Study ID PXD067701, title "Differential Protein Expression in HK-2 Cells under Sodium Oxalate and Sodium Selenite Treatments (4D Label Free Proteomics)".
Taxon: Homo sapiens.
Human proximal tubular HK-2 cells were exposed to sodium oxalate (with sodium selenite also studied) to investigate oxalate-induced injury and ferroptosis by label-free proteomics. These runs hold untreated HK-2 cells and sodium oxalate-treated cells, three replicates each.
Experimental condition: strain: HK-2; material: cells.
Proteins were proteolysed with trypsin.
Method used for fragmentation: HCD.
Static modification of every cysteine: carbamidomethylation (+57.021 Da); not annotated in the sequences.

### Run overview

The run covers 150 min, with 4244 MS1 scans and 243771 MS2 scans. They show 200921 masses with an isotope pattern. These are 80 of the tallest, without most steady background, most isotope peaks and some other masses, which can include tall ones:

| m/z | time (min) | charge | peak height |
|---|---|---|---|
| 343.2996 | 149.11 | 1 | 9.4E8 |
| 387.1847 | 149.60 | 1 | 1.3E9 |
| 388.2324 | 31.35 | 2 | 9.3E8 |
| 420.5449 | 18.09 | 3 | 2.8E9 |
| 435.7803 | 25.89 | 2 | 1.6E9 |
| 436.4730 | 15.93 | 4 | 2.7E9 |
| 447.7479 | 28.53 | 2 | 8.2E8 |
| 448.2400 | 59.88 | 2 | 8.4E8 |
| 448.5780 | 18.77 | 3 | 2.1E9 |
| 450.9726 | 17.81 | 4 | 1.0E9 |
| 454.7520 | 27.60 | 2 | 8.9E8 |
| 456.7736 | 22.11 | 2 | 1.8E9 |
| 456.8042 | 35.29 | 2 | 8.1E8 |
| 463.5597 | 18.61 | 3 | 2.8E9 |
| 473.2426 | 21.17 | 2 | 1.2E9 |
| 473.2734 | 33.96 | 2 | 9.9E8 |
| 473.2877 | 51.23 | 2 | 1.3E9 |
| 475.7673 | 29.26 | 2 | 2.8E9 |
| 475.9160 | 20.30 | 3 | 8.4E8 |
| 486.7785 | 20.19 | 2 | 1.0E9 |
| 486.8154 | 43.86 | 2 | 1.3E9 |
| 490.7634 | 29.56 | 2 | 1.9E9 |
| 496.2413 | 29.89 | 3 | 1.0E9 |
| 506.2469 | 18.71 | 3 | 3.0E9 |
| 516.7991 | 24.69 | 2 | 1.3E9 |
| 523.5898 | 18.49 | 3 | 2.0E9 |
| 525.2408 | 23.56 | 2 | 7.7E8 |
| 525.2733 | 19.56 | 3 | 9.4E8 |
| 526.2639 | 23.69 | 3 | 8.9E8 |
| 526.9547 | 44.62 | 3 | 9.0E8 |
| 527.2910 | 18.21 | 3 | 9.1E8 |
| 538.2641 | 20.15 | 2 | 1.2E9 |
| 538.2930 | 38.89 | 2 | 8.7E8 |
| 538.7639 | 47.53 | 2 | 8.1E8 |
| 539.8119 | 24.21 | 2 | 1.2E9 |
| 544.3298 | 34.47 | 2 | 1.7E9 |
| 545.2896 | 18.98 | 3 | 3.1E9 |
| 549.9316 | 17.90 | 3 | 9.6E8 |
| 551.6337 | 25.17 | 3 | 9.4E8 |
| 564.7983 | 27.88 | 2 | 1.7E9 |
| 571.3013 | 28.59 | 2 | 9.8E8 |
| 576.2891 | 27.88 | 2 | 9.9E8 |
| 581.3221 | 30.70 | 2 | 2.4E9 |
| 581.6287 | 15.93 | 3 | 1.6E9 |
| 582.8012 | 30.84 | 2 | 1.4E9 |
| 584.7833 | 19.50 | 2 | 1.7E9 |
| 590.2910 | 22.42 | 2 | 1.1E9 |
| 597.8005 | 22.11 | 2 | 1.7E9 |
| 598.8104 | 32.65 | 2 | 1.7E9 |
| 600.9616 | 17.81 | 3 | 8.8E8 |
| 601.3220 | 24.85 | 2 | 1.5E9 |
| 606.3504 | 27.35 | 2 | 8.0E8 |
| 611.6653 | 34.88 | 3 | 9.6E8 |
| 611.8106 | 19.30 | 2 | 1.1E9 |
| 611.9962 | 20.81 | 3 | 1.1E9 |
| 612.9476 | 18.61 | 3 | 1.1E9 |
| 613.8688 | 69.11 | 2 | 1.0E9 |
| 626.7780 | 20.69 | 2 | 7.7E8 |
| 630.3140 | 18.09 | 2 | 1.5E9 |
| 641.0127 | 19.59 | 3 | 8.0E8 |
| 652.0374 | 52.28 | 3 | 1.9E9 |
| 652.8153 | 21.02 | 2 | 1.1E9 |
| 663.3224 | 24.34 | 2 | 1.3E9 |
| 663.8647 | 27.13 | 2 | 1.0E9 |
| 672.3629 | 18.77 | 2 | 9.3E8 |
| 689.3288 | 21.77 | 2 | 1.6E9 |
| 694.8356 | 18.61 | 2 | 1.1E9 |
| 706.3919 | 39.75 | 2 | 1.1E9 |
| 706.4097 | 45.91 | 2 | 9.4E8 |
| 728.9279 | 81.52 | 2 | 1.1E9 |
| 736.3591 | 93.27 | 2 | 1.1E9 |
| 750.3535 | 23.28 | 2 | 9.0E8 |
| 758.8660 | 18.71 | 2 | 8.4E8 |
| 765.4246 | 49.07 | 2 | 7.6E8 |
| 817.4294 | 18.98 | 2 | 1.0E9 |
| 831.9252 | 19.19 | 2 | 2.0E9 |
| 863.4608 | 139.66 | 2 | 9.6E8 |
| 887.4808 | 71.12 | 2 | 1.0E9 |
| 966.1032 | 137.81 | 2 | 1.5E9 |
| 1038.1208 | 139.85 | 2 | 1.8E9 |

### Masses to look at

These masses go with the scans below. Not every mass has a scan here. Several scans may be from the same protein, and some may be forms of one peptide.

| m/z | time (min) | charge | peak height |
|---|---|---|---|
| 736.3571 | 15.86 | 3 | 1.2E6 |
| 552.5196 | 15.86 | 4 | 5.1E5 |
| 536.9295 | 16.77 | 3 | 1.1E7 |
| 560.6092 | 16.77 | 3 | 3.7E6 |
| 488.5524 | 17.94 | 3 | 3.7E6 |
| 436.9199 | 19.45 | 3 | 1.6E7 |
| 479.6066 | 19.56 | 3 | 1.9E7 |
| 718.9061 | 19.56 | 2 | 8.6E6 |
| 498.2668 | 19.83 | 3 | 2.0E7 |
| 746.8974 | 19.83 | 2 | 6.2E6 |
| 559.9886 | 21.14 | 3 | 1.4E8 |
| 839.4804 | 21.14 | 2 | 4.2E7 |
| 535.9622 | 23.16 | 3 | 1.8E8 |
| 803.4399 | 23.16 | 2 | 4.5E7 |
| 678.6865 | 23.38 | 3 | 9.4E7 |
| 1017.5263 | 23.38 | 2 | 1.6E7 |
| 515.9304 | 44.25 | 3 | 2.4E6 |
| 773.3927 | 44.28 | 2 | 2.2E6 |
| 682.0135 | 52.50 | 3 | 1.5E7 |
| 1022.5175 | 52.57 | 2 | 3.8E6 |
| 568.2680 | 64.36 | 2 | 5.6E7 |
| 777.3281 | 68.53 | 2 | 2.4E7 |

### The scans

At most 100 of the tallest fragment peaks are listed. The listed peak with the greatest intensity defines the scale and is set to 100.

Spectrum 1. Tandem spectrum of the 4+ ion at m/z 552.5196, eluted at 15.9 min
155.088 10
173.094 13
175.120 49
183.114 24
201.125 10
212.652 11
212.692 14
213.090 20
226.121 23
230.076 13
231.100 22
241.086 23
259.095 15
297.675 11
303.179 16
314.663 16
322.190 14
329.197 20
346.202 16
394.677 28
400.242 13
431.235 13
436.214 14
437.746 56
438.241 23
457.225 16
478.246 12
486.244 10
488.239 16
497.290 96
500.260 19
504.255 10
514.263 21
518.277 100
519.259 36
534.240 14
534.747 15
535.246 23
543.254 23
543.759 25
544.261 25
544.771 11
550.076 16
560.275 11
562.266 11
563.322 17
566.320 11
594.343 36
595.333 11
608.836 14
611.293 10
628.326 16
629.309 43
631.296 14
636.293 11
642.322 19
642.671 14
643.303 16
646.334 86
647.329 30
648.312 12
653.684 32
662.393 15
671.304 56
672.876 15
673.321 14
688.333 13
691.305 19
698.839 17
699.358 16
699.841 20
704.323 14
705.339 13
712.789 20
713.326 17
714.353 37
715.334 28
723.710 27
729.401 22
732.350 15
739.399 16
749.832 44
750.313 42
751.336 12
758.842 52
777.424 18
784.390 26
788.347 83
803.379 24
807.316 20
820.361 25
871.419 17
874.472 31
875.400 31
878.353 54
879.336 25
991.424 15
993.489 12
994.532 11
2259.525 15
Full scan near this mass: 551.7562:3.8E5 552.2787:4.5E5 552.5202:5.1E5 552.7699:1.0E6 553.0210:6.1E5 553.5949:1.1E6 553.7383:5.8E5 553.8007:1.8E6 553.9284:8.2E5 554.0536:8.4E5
Potential peptides:
#1 DKEEEEEERPGTSPPPAPGR (confidence 0.90)
From: Very large A-kinase anchor protein (CRYBG3, Q68DQ2)
What each peak is: 175.120: y1, 226.121: b2-H2O, 297.675: y6²⁺, 329.197: y3, 346.202: y7²⁺, 431.235: y9-H2O²⁺, 497.290: y5, 594.343: y6, 595.333: y12²⁺, 749.832: b13-H2O²⁺, 750.313: b13-NH3²⁺

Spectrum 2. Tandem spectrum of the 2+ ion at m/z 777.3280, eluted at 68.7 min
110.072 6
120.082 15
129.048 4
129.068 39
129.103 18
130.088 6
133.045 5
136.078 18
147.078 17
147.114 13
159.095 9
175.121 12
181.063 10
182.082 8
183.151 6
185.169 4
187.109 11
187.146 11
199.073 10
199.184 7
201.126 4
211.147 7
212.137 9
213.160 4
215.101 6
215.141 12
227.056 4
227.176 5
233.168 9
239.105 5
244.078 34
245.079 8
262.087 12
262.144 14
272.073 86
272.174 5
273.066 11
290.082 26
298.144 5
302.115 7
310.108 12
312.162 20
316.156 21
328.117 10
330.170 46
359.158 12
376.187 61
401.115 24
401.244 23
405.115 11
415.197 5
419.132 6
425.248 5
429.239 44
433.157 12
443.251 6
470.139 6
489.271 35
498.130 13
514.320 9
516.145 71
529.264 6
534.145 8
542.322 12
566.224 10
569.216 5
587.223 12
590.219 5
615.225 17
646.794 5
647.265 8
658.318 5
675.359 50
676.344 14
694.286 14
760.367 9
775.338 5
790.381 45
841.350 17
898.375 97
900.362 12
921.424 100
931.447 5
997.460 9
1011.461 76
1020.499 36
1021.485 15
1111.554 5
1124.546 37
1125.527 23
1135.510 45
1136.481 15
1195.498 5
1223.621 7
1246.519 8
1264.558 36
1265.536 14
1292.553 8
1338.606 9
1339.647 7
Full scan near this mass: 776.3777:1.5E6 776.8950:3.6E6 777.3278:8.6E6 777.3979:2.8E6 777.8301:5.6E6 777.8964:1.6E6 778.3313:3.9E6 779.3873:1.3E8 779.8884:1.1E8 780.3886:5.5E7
Potential peptides:
#1 ECEDVMDWINDK (confidence 0.99)
From: Spectrin alpha chain, non-erythrocytic 1 (SPTAN1, Q13813)
What each peak is: 129.103: y1-H2O, 130.088: y1-NH3, 133.045: imm. C(cam), 147.114: y1, 159.095: imm. W, 262.087: a2, 262.144: y2, 272.073: b2-H2O, 290.082: b2, 359.158: y3-NH3, 376.187: y3, 401.115: b3-H2O, 419.132: b3, 433.157: int(MDW), 489.271: y4, 516.145: b4-H2O, 534.145: b4, 615.225: b5-H2O, 658.318: y5-NH3, 675.359: y5, 790.381: y6, 921.424: y7, 1020.499: y8, 1135.510: y9, 1246.519: y10-H2O, 1264.558: y10
Probably co-isolated: ITDVIIGFQACCR/2 at m/z 776.90, with 175.121: y1, 215.141: b2, 330.170: b3, 429.239: b4, 542.322: b5, 566.224: y4, 694.286: y5, 841.350: y6, 898.375: y7, 1011.461: y8, 1124.546: y9, 1223.621: y10

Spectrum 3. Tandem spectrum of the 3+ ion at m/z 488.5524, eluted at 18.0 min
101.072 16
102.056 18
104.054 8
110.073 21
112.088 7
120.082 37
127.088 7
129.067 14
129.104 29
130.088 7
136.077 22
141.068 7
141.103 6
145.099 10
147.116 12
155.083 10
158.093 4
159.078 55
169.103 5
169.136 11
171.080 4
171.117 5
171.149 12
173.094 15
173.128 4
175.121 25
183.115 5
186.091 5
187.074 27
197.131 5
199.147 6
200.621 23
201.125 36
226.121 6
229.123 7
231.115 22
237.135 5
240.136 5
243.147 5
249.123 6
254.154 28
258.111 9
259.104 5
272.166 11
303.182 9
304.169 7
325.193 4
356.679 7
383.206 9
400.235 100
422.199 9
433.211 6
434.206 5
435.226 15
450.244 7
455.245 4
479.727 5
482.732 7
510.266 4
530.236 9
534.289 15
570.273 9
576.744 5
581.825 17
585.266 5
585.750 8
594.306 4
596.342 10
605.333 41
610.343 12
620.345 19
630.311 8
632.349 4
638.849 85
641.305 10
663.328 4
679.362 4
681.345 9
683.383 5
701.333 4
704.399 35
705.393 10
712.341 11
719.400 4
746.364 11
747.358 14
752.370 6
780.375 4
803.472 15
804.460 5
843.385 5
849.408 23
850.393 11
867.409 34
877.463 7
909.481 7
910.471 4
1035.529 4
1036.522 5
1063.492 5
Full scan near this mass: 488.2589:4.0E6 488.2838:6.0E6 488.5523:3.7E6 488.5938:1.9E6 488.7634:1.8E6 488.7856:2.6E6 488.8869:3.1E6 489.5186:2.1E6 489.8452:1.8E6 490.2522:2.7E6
Potential peptides:
#1 EFQTDMAAHEER (confidence 0.85)
From: Spectrin alpha chain, non-erythrocytic 1 (SPTAN1, Q13813)
What each peak is: 101.072: imm. Q, 102.056: a1, 104.054: imm. M, 110.073: imm. H, 112.088: imm. R-NH3, 120.082: imm. F, 158.093: y1-NH3, 175.121: y1, 249.123: a2, 259.104: b2-H2O, 304.169: y2, 356.679: y6²⁺, 422.199: y7²⁺, 433.211: y3, 530.236: y9²⁺, 570.273: y4, 585.266: y10-H2O²⁺, 585.750: y10-NH3²⁺, 641.305: y5, 712.341: y6, 843.385: y7

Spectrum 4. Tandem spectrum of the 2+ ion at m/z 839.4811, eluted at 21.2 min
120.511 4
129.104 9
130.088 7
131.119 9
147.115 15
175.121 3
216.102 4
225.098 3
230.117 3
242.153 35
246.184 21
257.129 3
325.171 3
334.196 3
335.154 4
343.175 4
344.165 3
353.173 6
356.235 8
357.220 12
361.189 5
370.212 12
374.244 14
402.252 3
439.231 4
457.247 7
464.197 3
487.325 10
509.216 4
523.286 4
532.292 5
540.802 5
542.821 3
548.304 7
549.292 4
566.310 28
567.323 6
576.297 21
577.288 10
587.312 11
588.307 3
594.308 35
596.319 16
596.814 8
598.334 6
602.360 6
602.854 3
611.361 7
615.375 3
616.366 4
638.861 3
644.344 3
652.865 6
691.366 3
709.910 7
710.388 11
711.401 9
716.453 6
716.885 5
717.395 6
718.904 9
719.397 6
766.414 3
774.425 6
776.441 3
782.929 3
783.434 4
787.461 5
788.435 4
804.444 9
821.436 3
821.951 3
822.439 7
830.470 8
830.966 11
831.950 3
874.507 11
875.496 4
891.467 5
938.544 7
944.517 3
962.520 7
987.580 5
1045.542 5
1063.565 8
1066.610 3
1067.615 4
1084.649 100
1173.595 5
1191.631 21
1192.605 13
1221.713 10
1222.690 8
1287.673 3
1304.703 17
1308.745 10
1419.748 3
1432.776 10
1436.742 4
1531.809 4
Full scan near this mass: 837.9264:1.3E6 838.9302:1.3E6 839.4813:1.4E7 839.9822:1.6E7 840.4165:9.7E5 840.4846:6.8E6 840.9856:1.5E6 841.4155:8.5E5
Potential peptides:
#1 LQQSHPLSATQIQVK (confidence 0.99)
From: Spectrin alpha chain, non-erythrocytic 1 (SPTAN1, Q13813)
What each peak is: 129.104: y1-H2O, 130.088: y1-NH3, 147.115: y1, 216.102: int(QS), 230.117: int(TQ), 242.153: b2, 246.184: y2, 257.129: int(QQ), 356.235: y3-H2O, 357.220: y3-NH3, 370.212: b3, 374.244: y3, 439.231: b4-H2O, 457.247: b4, 487.325: y4, 523.286: b10-H2O²⁺, 532.292: b10²⁺, 542.821: y10²⁺, 566.310: a5, 576.297: b5-H2O, 577.288: b5-NH3, 587.312: b11-H2O²⁺, 594.308: b5, 596.319: b11²⁺, 602.360: y11-H2O²⁺, 602.854: y11-NH3²⁺, 611.361: y11²⁺, 615.375: y5, 644.344: b12-NH3²⁺, 652.865: b12²⁺, 691.366: b6, 709.910: y13-H2O²⁺, 710.388: y13-NH3²⁺, 716.885: b13²⁺, 718.904: y13²⁺, 766.414: b14²⁺, 774.425: y14-NH3²⁺, 782.929: y14²⁺, 783.434: y14²⁺ iso1, 787.461: y7, 804.444: b7, 830.470: precursor-H2O²⁺, 830.966: precursor-NH3²⁺, 874.507: y8, 891.467: b8, 944.517: b9-H2O, 962.520: b9, 987.580: y9, 1045.542: b10-H2O, 1063.565: b10, 1066.610: y10-H2O, 1067.615: y10-NH3, 1084.649: y10, 1173.595: b11-H2O, 1191.631: b11, 1221.713: y11, 1287.673: b12-NH3, 1304.703: b12, 1308.745: y12, 1419.748: y13-NH3, 1432.776: b13, 1531.809: b14

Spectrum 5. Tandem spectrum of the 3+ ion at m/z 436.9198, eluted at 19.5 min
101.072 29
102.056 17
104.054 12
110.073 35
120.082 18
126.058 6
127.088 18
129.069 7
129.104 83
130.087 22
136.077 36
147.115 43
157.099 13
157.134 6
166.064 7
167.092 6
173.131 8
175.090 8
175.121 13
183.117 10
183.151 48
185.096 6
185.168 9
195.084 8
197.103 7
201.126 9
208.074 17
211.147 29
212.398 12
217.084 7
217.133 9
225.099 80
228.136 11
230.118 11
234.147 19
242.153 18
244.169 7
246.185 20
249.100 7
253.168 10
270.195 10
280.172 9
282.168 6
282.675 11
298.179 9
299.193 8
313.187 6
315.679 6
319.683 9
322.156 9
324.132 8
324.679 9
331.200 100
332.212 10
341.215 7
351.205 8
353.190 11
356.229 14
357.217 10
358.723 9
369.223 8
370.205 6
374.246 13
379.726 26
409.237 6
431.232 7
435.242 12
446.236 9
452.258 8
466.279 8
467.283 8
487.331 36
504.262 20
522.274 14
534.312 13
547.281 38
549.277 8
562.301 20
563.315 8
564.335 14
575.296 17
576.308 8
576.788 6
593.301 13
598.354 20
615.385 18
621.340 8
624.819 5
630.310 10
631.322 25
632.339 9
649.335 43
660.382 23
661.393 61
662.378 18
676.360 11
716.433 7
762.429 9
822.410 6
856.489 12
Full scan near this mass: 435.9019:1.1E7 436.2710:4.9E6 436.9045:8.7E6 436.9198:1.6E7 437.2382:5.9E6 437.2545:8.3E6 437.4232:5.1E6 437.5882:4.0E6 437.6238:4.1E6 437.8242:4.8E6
Against scan 4, the neutral mass is about 369.21 Da lighter. Recurring here: that scan's y1, y2, y3, y4 and y5. Shifted by that mass: that scan's b5 to 225.099 (b2 here), b6 to 322.156 (b3 here), b7 to 435.242 (b4 here), b11 to 822.410 (b8 here).
Potential peptides:
#1 SHPLSATQIQVK (confidence 0.99)
From: Spectrin alpha chain, non-erythrocytic 1 (SPTAN1, Q13813)
What each peak is: 101.072: imm. Q, 110.073: imm. H, 129.104: y1-H2O, 130.087: y1-NH3, 147.115: y1, 197.103: a2, 225.099: b2, 244.169: y4²⁺, 246.185: y2, 280.172: int(PLS-H2O), 298.179: int(PLS), 322.156: b3, 357.217: y3-NH3, 358.723: y6²⁺, 374.246: y3, 435.242: b4, 487.331: y4, 504.262: b5-H2O, 522.274: b5, 534.312: y10-NH3²⁺, 575.296: b6-H2O, 598.354: y5-NH3, 615.385: y5, 676.360: b7-H2O, 716.433: y6, 822.410: b8, 856.489: y8-H2O

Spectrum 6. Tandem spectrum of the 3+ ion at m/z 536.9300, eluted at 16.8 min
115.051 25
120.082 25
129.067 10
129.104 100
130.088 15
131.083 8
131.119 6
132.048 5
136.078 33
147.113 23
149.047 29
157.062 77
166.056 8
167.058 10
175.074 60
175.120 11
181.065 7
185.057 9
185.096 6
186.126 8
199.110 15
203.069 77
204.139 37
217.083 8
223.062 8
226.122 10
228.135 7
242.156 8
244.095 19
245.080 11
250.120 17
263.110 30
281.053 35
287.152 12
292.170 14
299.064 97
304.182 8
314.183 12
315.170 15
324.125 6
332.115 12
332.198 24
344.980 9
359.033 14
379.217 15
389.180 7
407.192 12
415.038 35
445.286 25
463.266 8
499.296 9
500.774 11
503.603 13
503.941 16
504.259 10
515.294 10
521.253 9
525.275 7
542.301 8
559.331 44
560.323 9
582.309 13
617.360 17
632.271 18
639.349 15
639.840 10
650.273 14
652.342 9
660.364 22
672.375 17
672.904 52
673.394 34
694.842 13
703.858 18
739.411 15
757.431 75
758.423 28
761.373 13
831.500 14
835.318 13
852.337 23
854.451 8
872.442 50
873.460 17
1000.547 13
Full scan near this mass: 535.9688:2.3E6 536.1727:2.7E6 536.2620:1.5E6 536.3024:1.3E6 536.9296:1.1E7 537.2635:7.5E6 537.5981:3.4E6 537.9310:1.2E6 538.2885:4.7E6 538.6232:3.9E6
Potential peptides:
#1 SDENYKDPTNLQGK (confidence 0.99)
From: Spectrin alpha chain, non-erythrocytic 1 (SPTAN1, Q13813)
What each peak is: 129.104: y1-H2O, 130.088: y1-NH3, 136.078: imm. Y, 147.113: y1, 175.074: a2, 185.057: b2-H2O, 186.126: y2-H2O, 203.069: b2, 204.139: y2, 314.183: y3-H2O, 315.170: y3-NH3, 332.115: b3, 332.198: y3, 379.217: y7²⁺, 445.286: y4, 500.774: y9²⁺, 542.301: y5-NH3, 559.331: y5, 582.309: y10²⁺, 660.364: y6, 694.842: y12-H2O²⁺, 703.858: y12²⁺, 739.411: y7-H2O, 757.431: y7, 761.373: y13²⁺, 835.318: b7-NH3, 852.337: b7, 854.451: y8-H2O, 872.442: y8, 1000.547: y9

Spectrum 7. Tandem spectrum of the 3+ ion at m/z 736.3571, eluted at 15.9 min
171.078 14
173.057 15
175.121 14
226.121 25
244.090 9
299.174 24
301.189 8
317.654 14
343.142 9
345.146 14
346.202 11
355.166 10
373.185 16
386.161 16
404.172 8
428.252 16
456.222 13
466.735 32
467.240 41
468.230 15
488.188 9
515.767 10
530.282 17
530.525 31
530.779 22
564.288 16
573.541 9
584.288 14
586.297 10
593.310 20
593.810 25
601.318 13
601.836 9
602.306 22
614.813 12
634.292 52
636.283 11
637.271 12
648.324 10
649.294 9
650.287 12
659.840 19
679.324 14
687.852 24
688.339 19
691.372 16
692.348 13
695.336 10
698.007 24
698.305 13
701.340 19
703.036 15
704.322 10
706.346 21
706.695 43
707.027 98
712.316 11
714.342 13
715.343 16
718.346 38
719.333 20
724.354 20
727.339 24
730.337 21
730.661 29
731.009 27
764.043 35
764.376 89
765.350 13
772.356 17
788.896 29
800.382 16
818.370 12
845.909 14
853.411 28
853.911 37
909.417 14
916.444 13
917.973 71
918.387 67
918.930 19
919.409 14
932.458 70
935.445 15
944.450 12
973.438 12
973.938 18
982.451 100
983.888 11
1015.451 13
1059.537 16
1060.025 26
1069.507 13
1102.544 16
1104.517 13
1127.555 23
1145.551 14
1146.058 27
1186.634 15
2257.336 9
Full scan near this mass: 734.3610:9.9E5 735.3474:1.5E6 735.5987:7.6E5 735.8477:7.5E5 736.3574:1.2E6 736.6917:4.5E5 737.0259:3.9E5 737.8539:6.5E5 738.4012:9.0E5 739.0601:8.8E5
Potential peptides:
#1 DKEEEEEERPGTSPPPAPGR (confidence 0.90)
From: Very large A-kinase anchor protein (CRYBG3, Q68DQ2)
What each peak is: 175.121: y1, 226.121: b2-H2O, 346.202: y7²⁺, 355.166: b3-H2O, 636.283: b10²⁺, 659.840: y13²⁺, 698.007: y19³⁺, 724.354: y14²⁺, 730.337: precursor-H2O³⁺, 730.661: precursor-NH3³⁺, 788.896: y15²⁺, 853.411: y16²⁺, 853.911: y16²⁺ iso1, 909.417: y17-NH3²⁺, 973.438: y18-H2O²⁺, 973.938: y18-NH3²⁺, 982.451: y18²⁺

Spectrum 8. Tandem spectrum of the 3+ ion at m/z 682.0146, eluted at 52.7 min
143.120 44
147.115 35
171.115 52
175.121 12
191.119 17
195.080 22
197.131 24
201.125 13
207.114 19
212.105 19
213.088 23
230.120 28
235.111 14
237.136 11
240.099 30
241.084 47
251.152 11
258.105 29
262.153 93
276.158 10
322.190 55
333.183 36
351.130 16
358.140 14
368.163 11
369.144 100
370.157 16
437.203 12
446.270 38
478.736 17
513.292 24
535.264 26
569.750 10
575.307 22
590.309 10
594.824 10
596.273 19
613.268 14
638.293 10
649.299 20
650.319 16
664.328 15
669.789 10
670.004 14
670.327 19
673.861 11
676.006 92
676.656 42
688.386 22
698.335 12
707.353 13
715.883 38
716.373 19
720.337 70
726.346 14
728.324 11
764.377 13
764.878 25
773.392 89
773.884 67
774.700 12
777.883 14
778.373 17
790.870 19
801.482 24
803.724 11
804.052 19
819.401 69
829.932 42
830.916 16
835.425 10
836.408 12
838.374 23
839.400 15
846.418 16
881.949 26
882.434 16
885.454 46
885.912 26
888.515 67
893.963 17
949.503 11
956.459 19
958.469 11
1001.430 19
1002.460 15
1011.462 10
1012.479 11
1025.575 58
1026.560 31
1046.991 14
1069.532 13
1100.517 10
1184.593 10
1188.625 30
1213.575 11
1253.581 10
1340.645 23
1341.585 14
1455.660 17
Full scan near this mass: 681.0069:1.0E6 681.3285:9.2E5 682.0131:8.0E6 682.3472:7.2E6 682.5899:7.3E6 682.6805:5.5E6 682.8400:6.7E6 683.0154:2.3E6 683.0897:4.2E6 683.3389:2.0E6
Potential peptides:
#1 QEQIDNQYHSLLELGEK (confidence 0.99)
From: a variant or close relative of Spectrin alpha chain, non-erythrocytic 1 (SPTAN1, Q13813)
What each peak is: 143.120: int(LG-CO), 147.115: y1, 171.115: int(LG), 201.125: int(SL), 230.120: a2, 240.099: b2-H2O, 241.084: b2-NH3, 276.158: y2, 333.183: y3, 358.140: int(DNQ), 368.163: b3-H2O, 369.144: b3-NH3, 446.270: y4, 513.292: y9²⁺, 569.750: b9-H2O²⁺, 575.307: y5, 594.824: y10²⁺, 596.273: b5-H2O, 613.268: b10-H2O²⁺, 676.006: precursor-H2O³⁺, 688.386: y6, 707.353: y12-NH3²⁺, 715.883: y12²⁺, 726.346: b12-H2O²⁺, 728.324: b6, 764.377: y13-H2O²⁺, 764.878: y13-NH3²⁺, 773.392: y13²⁺, 790.870: b13-H2O²⁺, 801.482: y7, 829.932: y14²⁺, 838.374: b7-H2O, 885.454: y15-NH3²⁺, 888.515: y8, 893.963: y15²⁺, 958.469: y16²⁺, 1001.430: b8-H2O, 1025.575: y9, 1188.625: y10

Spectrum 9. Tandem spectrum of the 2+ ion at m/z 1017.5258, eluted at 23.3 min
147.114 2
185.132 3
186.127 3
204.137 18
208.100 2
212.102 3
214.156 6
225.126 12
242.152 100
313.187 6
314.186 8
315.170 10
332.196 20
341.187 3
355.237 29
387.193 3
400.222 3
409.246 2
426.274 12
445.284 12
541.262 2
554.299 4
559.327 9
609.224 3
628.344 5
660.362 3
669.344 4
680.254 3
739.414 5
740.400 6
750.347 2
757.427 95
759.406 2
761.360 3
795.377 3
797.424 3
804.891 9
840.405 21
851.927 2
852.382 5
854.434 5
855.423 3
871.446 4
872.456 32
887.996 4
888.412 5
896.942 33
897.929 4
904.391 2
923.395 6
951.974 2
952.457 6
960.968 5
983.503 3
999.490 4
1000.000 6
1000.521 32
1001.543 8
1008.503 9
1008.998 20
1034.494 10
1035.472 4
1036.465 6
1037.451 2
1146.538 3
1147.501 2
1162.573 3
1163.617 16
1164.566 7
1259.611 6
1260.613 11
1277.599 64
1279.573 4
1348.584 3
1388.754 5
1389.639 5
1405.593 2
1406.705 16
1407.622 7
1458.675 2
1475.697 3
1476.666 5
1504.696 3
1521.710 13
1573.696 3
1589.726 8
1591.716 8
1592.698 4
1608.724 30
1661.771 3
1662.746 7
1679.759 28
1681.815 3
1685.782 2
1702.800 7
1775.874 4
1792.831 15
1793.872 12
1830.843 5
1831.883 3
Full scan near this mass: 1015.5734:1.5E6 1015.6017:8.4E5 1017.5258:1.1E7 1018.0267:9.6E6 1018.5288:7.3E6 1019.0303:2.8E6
Against scan 6, the neutral mass is about 425.27 Da heavier. Shared peaks include that scan's y2, y3, y4, y5, y6, y7, y8 and y13²⁺. Moved by the same mass: scan 6's b2 to 628.344 (b6 here), b7 to 1277.599 (b11 here).
Potential peptides:
#1 LQIASDENYKDPTNLQGK (confidence 0.99)
From: Spectrin alpha chain, non-erythrocytic 1 (SPTAN1, Q13813)
What each peak is: 147.114: y1, 185.132: int(IA), 186.127: y2-H2O, 204.137: y2, 214.156: a2, 225.126: b2-NH3, 242.152: b2, 313.187: int(QIA), 314.186: y3-H2O, 315.170: y3-NH3, 332.196: y3, 341.187: int(KDP), 355.237: b3, 387.193: int(IASD), 400.222: int(QIAS), 409.246: b4-NH3, 426.274: b4, 445.284: y4, 554.299: int(PTNLQ), 559.327: y5, 628.344: b6, 660.362: y6, 739.414: y7-H2O, 740.400: y7-NH3, 757.427: y7, 761.360: y13²⁺, 795.377: b14²⁺, 804.891: y14²⁺, 840.405: y15²⁺, 851.927: b15²⁺, 854.434: y8-H2O, 855.423: y8-NH3, 872.456: y8, 888.412: y16-NH3²⁺, 896.942: y16²⁺, 951.974: y17-H2O²⁺, 952.457: y17-NH3²⁺, 960.968: y17²⁺, 983.503: y9-NH3, 1008.503: precursor-H2O²⁺, 1008.998: precursor-NH3²⁺, 1034.494: b9, 1162.573: b10, 1163.617: y10, 1259.611: b11-H2O, 1260.613: y11-NH3, 1277.599: b11, 1389.639: y12-NH3, 1406.705: y12, 1458.675: b13-NH3, 1475.697: b13, 1504.696: y13-NH3, 1521.710: y13, 1589.726: b14, 1591.716: y14-NH3, 1608.724: y14, 1661.771: y15-H2O, 1662.746: y15-NH3, 1679.759: y15, 1685.782: b15-NH3, 1702.800: b15, 1775.874: y16-NH3

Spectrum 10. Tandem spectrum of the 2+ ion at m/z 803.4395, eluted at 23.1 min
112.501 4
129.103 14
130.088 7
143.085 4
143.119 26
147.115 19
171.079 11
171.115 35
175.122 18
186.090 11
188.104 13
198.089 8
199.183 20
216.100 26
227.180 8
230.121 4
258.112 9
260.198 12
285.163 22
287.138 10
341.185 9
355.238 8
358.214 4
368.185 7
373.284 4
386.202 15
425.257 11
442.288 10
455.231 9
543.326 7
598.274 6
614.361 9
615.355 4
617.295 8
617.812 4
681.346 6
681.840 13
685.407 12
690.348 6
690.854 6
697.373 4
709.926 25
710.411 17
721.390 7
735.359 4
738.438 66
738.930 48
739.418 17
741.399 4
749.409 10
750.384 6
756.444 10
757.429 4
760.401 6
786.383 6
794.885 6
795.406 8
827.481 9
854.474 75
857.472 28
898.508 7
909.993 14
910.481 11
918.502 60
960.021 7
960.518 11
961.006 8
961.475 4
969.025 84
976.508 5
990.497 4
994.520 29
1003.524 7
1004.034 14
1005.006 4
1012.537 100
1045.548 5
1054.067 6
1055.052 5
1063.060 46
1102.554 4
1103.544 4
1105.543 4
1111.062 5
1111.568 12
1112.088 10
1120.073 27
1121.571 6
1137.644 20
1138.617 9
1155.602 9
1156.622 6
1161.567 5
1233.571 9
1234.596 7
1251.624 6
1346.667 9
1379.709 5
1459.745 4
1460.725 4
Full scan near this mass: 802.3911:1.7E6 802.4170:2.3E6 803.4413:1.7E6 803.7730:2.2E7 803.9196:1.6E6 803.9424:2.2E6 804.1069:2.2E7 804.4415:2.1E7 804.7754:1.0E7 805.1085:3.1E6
Potential peptides:
#1 LIQEQHPEEELIK (confidence 0.99)
From: Spectrin alpha chain, non-erythrocytic 1 (SPTAN1, Q13813)
What each peak is: 129.103: y1-H2O, 130.088: y1-NH3, 147.115: y1, 199.183: a2, 227.180: b2, 260.198: y2, 355.238: b3, 373.284: y3, 617.295: b10²⁺, 617.812: y10-NH3²⁺, 681.346: y11-H2O²⁺, 681.840: y11-NH3²⁺, 690.348: y11²⁺, 690.854: y11²⁺ iso1, 749.409: b6, 760.401: y6, 857.472: y7, 976.508: y8-H2O, 994.520: y8, 1105.543: y9-NH3, 1233.571: b10, 1234.596: y10-NH3, 1251.624: y10, 1346.667: b11, 1379.709: y11, 1459.745: b12

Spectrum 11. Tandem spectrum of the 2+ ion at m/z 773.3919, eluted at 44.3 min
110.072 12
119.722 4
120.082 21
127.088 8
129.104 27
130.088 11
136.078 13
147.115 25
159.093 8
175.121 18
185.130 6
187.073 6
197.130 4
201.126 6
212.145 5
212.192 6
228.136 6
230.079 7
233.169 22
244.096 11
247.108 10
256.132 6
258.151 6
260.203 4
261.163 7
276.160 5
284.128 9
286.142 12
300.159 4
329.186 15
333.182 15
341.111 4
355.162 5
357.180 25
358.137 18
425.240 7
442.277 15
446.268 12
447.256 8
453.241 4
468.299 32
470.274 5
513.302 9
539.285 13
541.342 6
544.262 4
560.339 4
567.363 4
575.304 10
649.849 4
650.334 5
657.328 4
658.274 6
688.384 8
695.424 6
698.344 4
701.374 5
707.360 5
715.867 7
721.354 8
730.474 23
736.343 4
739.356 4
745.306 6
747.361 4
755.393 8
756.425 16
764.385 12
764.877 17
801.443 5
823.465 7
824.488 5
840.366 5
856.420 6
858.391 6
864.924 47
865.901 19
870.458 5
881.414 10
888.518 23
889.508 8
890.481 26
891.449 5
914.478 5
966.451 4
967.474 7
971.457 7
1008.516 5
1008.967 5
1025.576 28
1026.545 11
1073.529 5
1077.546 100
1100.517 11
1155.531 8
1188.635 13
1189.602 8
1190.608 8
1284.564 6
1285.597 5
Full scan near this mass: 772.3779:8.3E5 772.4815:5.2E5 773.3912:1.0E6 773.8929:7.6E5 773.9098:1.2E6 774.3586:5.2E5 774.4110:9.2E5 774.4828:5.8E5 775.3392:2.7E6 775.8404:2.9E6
Compared with scan 8, the neutral mass is about 498.25 Da lighter. Shared peaks include that scan's y3, y4, y5, y6, y8, y9, y10 and y12²⁺.
Potential peptides:
#1 DNQYHSLLELGEK (confidence 0.99)
From: a variant or close relative of Spectrin alpha chain, non-erythrocytic 1 (SPTAN1, Q13813)
What each peak is: 110.072: imm. H, 129.104: y1-H2O, 130.088: y1-NH3, 136.078: imm. Y, 147.115: y1, 230.079: b2, 258.151: y2-H2O, 276.160: y2, 300.159: int(ELG), 333.182: y3, 341.111: b3-NH3, 358.137: b3, 446.268: y4, 575.304: y5, 649.849: y11-H2O²⁺, 650.334: y11-NH3²⁺, 658.274: b5, 688.384: y6, 707.360: y12-NH3²⁺, 715.867: y12²⁺, 745.306: b6, 764.385: precursor-H2O²⁺, 764.877: precursor-NH3²⁺, 840.366: b7-H2O, 858.391: b7, 888.518: y8, 971.457: b8, 1025.576: y9, 1100.517: b9, 1188.635: y10

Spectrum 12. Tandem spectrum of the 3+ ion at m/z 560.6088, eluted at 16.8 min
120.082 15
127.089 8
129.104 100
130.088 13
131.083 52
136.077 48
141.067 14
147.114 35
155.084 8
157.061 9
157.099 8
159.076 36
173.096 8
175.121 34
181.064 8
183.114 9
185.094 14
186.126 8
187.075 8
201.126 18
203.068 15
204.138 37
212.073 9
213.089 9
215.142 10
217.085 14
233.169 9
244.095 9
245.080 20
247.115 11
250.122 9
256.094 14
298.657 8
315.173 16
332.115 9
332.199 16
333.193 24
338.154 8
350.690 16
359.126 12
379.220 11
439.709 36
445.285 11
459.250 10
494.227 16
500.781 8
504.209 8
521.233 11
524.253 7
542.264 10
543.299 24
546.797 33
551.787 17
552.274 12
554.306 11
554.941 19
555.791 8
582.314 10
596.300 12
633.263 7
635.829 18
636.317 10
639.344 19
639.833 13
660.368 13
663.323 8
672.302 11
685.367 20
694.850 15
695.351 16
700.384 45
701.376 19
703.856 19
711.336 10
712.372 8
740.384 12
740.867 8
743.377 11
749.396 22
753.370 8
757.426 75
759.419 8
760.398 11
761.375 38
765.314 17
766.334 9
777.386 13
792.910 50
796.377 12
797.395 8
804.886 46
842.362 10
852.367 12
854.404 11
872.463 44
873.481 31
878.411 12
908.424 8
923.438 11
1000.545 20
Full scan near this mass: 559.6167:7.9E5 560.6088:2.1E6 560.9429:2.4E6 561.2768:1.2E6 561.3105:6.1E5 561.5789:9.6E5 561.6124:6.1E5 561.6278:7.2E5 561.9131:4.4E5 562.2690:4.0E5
Compared with scan 6, this peptide measures about 71.04 Da heavier. The two peak together, so the shorter may have broken off the longer in the ion source. Recurring here: that scan's y6, y7, y7²⁺, y9, y9²⁺, y10²⁺, y12²⁺ and y13²⁺.
Potential peptides:
#1 ASDENYKDPTNLQGK (confidence 0.99)
From: Spectrin alpha chain, non-erythrocytic 1 (SPTAN1, Q13813)
What each peak is: 129.104: y1-H2O, 130.088: y1-NH3, 131.083: a2, 136.077: imm. Y, 141.067: b2-H2O, 147.114: y1, 159.076: b2, 186.126: y2-H2O, 204.138: y2, 256.094: b3-H2O, 315.173: y3-NH3, 332.115: int(SDE), 332.199: y3, 359.126: int(DEN), 379.220: y7²⁺, 445.285: y4, 500.781: y9²⁺, 554.941: precursor-NH3³⁺, 582.314: y10²⁺, 639.344: y11²⁺, 660.368: y6, 694.850: y12-H2O²⁺, 695.351: y12-NH3²⁺, 703.856: y12²⁺, 757.426: y7, 761.375: y13²⁺, 796.377: y14-NH3²⁺, 804.886: y14²⁺, 872.463: y8, 1000.545: y9

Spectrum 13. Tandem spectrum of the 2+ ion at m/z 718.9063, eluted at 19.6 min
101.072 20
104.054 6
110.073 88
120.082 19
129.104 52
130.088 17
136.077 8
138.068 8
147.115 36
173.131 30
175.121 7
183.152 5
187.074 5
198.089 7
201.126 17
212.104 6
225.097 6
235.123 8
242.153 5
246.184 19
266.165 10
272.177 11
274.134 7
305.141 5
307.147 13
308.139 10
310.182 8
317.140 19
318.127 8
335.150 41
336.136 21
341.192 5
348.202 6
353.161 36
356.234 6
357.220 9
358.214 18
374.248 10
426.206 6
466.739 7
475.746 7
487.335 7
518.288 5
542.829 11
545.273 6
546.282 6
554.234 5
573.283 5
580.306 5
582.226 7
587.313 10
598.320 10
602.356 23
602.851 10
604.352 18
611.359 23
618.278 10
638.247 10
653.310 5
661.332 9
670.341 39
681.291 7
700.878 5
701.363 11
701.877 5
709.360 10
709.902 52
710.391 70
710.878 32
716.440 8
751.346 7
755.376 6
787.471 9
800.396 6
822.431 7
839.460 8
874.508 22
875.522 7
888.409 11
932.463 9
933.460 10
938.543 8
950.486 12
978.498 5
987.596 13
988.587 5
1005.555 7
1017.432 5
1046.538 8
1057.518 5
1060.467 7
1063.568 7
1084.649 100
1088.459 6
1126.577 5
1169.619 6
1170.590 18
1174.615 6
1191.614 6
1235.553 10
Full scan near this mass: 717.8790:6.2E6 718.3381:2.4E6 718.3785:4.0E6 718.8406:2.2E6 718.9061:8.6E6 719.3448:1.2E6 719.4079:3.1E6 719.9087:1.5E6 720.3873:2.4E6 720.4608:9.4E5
Relative to scan 5, this peptide measures about 128.06 Da heavier. Shared peaks include scan 5's y1, y2, y3, y4 and y6. Moved by the same mass: that scan's b2 to 353.161 (b3 here), b8 to 950.486 (b9 here).
Potential peptides:
#1 QSHPLSATQIQVK (confidence 0.99)
From: Spectrin alpha chain, non-erythrocytic 1 (SPTAN1, Q13813)
What each peak is: 101.072: a1, 110.073: imm. H, 129.104: y1-H2O, 130.088: y1-NH3, 147.115: y1, 173.131: int(LS-CO), 198.089: b2-H2O, 201.126: int(LS), 235.123: int(HP), 242.153: int(QI), 246.184: y2, 335.150: b3-H2O, 336.136: b3-NH3, 353.161: b3, 356.234: y3-H2O, 357.220: y3-NH3, 374.248: y3, 466.739: b9-H2O²⁺, 475.746: b9²⁺, 487.335: y4, 542.829: y10²⁺, 587.313: b11-H2O²⁺, 602.356: y11-H2O²⁺, 602.851: y11-NH3²⁺, 611.359: y11²⁺, 709.902: precursor-H2O²⁺, 710.391: precursor-NH3²⁺, 716.440: y6, 787.471: y7, 874.508: y8, 932.463: b9-H2O, 933.460: b9-NH3, 950.486: b9, 987.596: y9, 1046.538: b10-NH3, 1063.568: b10, 1084.649: y10, 1191.614: b11

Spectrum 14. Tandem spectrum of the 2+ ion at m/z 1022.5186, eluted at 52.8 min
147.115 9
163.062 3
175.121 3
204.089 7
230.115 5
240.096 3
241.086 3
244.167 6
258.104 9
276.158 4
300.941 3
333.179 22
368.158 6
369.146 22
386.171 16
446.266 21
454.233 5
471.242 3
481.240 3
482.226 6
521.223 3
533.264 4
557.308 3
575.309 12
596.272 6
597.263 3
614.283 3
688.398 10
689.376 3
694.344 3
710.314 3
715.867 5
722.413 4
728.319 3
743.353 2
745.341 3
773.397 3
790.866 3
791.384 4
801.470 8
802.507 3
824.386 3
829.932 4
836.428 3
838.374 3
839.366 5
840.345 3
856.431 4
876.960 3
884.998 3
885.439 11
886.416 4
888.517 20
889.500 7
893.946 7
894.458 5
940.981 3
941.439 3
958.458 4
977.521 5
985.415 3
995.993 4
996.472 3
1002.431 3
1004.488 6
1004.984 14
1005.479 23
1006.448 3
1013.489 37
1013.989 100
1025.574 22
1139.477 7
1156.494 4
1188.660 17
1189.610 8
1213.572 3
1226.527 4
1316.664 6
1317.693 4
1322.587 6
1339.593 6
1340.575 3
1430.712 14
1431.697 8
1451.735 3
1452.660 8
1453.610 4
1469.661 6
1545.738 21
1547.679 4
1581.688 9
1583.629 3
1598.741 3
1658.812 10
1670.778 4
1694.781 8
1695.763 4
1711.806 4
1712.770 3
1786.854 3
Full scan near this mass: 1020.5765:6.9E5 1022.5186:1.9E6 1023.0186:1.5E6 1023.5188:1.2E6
Same neutral mass as scan 8, in a different charge state and at about the same time. Recurring here: that scan's y6, y7, y8, y9, y12²⁺, y14²⁺, y15²⁺ and y16²⁺.
Potential peptides:
#1 QEQIDNQYHSLLELGEK (confidence 0.99)
From: a variant or close relative of Spectrin alpha chain, non-erythrocytic 1 (SPTAN1, Q13813)
What each peak is: 147.115: y1, 230.115: a2, 240.096: b2-H2O, 241.086: b2-NH3, 258.104: b2, 276.158: y2, 333.179: y3, 368.158: b3-H2O, 369.146: b3-NH3, 386.171: b3, 446.266: y4, 481.240: b4-H2O, 482.226: b4-NH3, 575.309: y5, 596.272: b5-H2O, 597.263: b5-NH3, 614.283: b5, 688.398: y6, 710.314: b6-H2O, 715.867: y12²⁺, 728.319: b6, 790.866: b13-H2O²⁺, 801.470: y7, 829.932: y14²⁺, 838.374: b7-H2O, 839.366: b7-NH3, 856.431: b14²⁺, 885.439: y15-NH3²⁺, 888.517: y8, 893.946: y15²⁺, 958.458: y16²⁺, 1002.431: b8-NH3, 1013.489: precursor-H2O²⁺, 1013.989: precursor-NH3²⁺, 1025.574: y9, 1139.477: b9-NH3, 1156.494: b9, 1226.527: b10-NH3, 1316.664: y11, 1339.593: b11-NH3, 1430.712: y12, 1452.660: b12-NH3, 1545.738: y13, 1581.688: b13-NH3, 1598.741: b13, 1658.812: y14, 1694.781: b14-NH3, 1711.806: b14

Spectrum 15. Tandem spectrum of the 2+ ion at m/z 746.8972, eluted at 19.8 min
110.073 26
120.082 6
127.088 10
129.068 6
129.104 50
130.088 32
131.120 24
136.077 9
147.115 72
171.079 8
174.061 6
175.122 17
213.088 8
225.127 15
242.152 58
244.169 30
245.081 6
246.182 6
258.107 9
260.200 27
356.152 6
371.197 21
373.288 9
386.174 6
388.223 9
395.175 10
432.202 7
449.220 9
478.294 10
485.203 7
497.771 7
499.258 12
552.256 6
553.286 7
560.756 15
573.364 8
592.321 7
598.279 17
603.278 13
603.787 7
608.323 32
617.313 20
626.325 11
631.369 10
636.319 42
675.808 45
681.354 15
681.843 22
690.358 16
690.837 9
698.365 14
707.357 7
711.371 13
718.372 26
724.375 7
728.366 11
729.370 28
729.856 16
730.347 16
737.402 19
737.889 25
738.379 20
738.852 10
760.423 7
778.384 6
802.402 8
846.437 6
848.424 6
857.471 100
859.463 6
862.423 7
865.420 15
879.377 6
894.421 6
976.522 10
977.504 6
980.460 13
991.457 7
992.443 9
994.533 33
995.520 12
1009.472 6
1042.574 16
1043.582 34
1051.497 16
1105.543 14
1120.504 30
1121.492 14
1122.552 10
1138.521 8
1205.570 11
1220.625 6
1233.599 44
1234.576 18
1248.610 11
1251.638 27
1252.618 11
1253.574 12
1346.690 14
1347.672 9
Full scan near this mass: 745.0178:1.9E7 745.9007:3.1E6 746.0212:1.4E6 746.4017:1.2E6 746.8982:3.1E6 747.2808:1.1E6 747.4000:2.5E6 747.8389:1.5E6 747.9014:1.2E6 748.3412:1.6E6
Compared with scan 10, the neutral mass is about 113.08 Da lighter. The peaks in common include scan 10's y1, y2, y3, y7, y8, y10 and y11²⁺. Shifted by that mass, divided by the ion's charge: scan 10's b3 to 242.152 (b2 here), b6 to 636.319 (b5 here), b10 to 1120.504 (b9 here), b10²⁺ to 560.756 (b9²⁺ here), b11 to 1233.599 (b10 here).
Potential peptides:
#1 IQEQHPEEELIK (confidence 0.99)
From: Spectrin alpha chain, non-erythrocytic 1 (SPTAN1, Q13813)
What each peak is: 110.073: imm. H, 129.104: y1-H2O, 130.088: y1-NH3, 147.115: y1, 225.127: b2-NH3, 242.152: b2, 260.200: y2, 356.152: int(PEE), 371.197: b3, 373.288: y3, 386.174: int(QEQ), 395.175: int(EQH), 497.771: y8²⁺, 499.258: b4, 553.286: y9-NH3²⁺, 560.756: b9²⁺, 598.279: int(PEEEL), 608.323: a5, 617.313: y10-H2O²⁺, 626.325: y10²⁺, 631.369: y5, 636.319: b5, 681.354: y11-H2O²⁺, 681.843: y11-NH3²⁺, 690.358: y11²⁺, 737.889: precursor-H2O²⁺, 738.379: precursor-NH3²⁺, 760.423: y6, 857.471: y7, 862.423: b7, 976.522: y8-H2O, 977.504: y8-NH3, 991.457: b8, 994.533: y8, 1120.504: b9, 1233.599: b10, 1251.638: y10

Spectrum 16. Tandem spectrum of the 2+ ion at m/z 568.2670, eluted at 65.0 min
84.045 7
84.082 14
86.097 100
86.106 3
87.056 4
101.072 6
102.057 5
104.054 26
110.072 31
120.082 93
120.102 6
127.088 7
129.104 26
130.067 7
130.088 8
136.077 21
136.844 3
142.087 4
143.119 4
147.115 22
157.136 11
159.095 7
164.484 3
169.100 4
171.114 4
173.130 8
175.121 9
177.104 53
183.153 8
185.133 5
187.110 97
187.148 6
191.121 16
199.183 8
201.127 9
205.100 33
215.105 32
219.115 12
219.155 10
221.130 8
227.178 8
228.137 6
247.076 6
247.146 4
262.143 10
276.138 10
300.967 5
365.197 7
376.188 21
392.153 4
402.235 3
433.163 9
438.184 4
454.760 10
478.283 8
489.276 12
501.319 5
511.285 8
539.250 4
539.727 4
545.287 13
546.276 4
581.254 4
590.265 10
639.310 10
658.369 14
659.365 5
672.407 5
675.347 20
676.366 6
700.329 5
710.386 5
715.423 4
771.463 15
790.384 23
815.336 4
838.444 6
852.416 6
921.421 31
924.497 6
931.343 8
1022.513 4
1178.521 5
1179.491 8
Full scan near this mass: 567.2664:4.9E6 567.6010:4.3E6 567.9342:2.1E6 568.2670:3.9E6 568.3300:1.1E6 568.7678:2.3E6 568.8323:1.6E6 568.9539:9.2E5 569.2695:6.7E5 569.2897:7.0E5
Compared with scan 2, this peptide measures about 418.12 Da lighter. Recurring here: that scan's y1, y2, y3, y4, y5, y6 and y7.
Potential peptides:
#1 DVMDWINDK (confidence 0.99)
From: Spectrin alpha chain, non-erythrocytic 1 (SPTAN1, Q13813)
What each peak is: 84.082: imm. K-NH3, 86.097: imm. L/I, 87.056: imm. N, 104.054: imm. M, 129.104: y1-H2O, 130.088: y1-NH3, 147.115: y1, 159.095: imm. W, 187.110: a2, 215.105: b2, 262.143: y2, 376.188: y3, 489.276: y4, 675.347: y5, 790.384: y6, 921.421: y7

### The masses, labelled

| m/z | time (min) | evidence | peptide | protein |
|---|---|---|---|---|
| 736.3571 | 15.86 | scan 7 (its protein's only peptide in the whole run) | DKEEEEEERPGTSPPPAPGR | CRYBG3 (rests on one peptide) |
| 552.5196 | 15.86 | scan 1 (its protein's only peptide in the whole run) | DKEEEEEERPGTSPPPAPGR | CRYBG3 (rests on one peptide) |
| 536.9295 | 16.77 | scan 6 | SDENYKDPTNLQGK | SPTAN1 |
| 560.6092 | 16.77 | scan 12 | ASDENYKDPTNLQGK | SPTAN1 |
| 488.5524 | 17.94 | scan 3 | EFQTDMAAHEER | SPTAN1 |
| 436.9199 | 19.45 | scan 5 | SHPLSATQIQVK | SPTAN1 |
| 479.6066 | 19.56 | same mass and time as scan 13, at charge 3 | QSHPLSATQIQVK | SPTAN1 |
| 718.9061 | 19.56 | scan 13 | QSHPLSATQIQVK | SPTAN1 |
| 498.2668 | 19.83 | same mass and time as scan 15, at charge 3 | IQEQHPEEELIK | SPTAN1 |
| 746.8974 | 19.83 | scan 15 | IQEQHPEEELIK | SPTAN1 |
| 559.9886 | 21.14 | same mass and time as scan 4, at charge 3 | LQQSHPLSATQIQVK | SPTAN1 |
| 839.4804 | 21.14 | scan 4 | LQQSHPLSATQIQVK | SPTAN1 |
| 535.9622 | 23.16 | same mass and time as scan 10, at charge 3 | LIQEQHPEEELIK | SPTAN1 |
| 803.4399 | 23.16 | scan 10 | LIQEQHPEEELIK | SPTAN1 |
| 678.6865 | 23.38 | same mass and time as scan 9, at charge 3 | LQIASDENYKDPTNLQGK | SPTAN1 |
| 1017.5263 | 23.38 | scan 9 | LQIASDENYKDPTNLQGK | SPTAN1 |
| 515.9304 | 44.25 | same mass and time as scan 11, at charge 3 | DNQYHSLLELGEK | a variant or close relative of SPTAN1 |
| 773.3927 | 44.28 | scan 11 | DNQYHSLLELGEK | a variant or close relative of SPTAN1 |
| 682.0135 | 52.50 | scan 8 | QEQIDNQYHSLLELGEK | a variant or close relative of SPTAN1 |
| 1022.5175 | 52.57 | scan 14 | QEQIDNQYHSLLELGEK | a variant or close relative of SPTAN1 |
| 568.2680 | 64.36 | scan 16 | DVMDWINDK | SPTAN1 |
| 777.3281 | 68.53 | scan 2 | ECEDVMDWINDK | SPTAN1 |

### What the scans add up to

- Scans 2, 3, 4, 5, 6, 8, 9, 10, 11, 12, 13, 14, 15 and 16: 13 peptides of Spectrin alpha chain, non-erythrocytic 1 (SPTAN1, Q13813) or of its close relatives.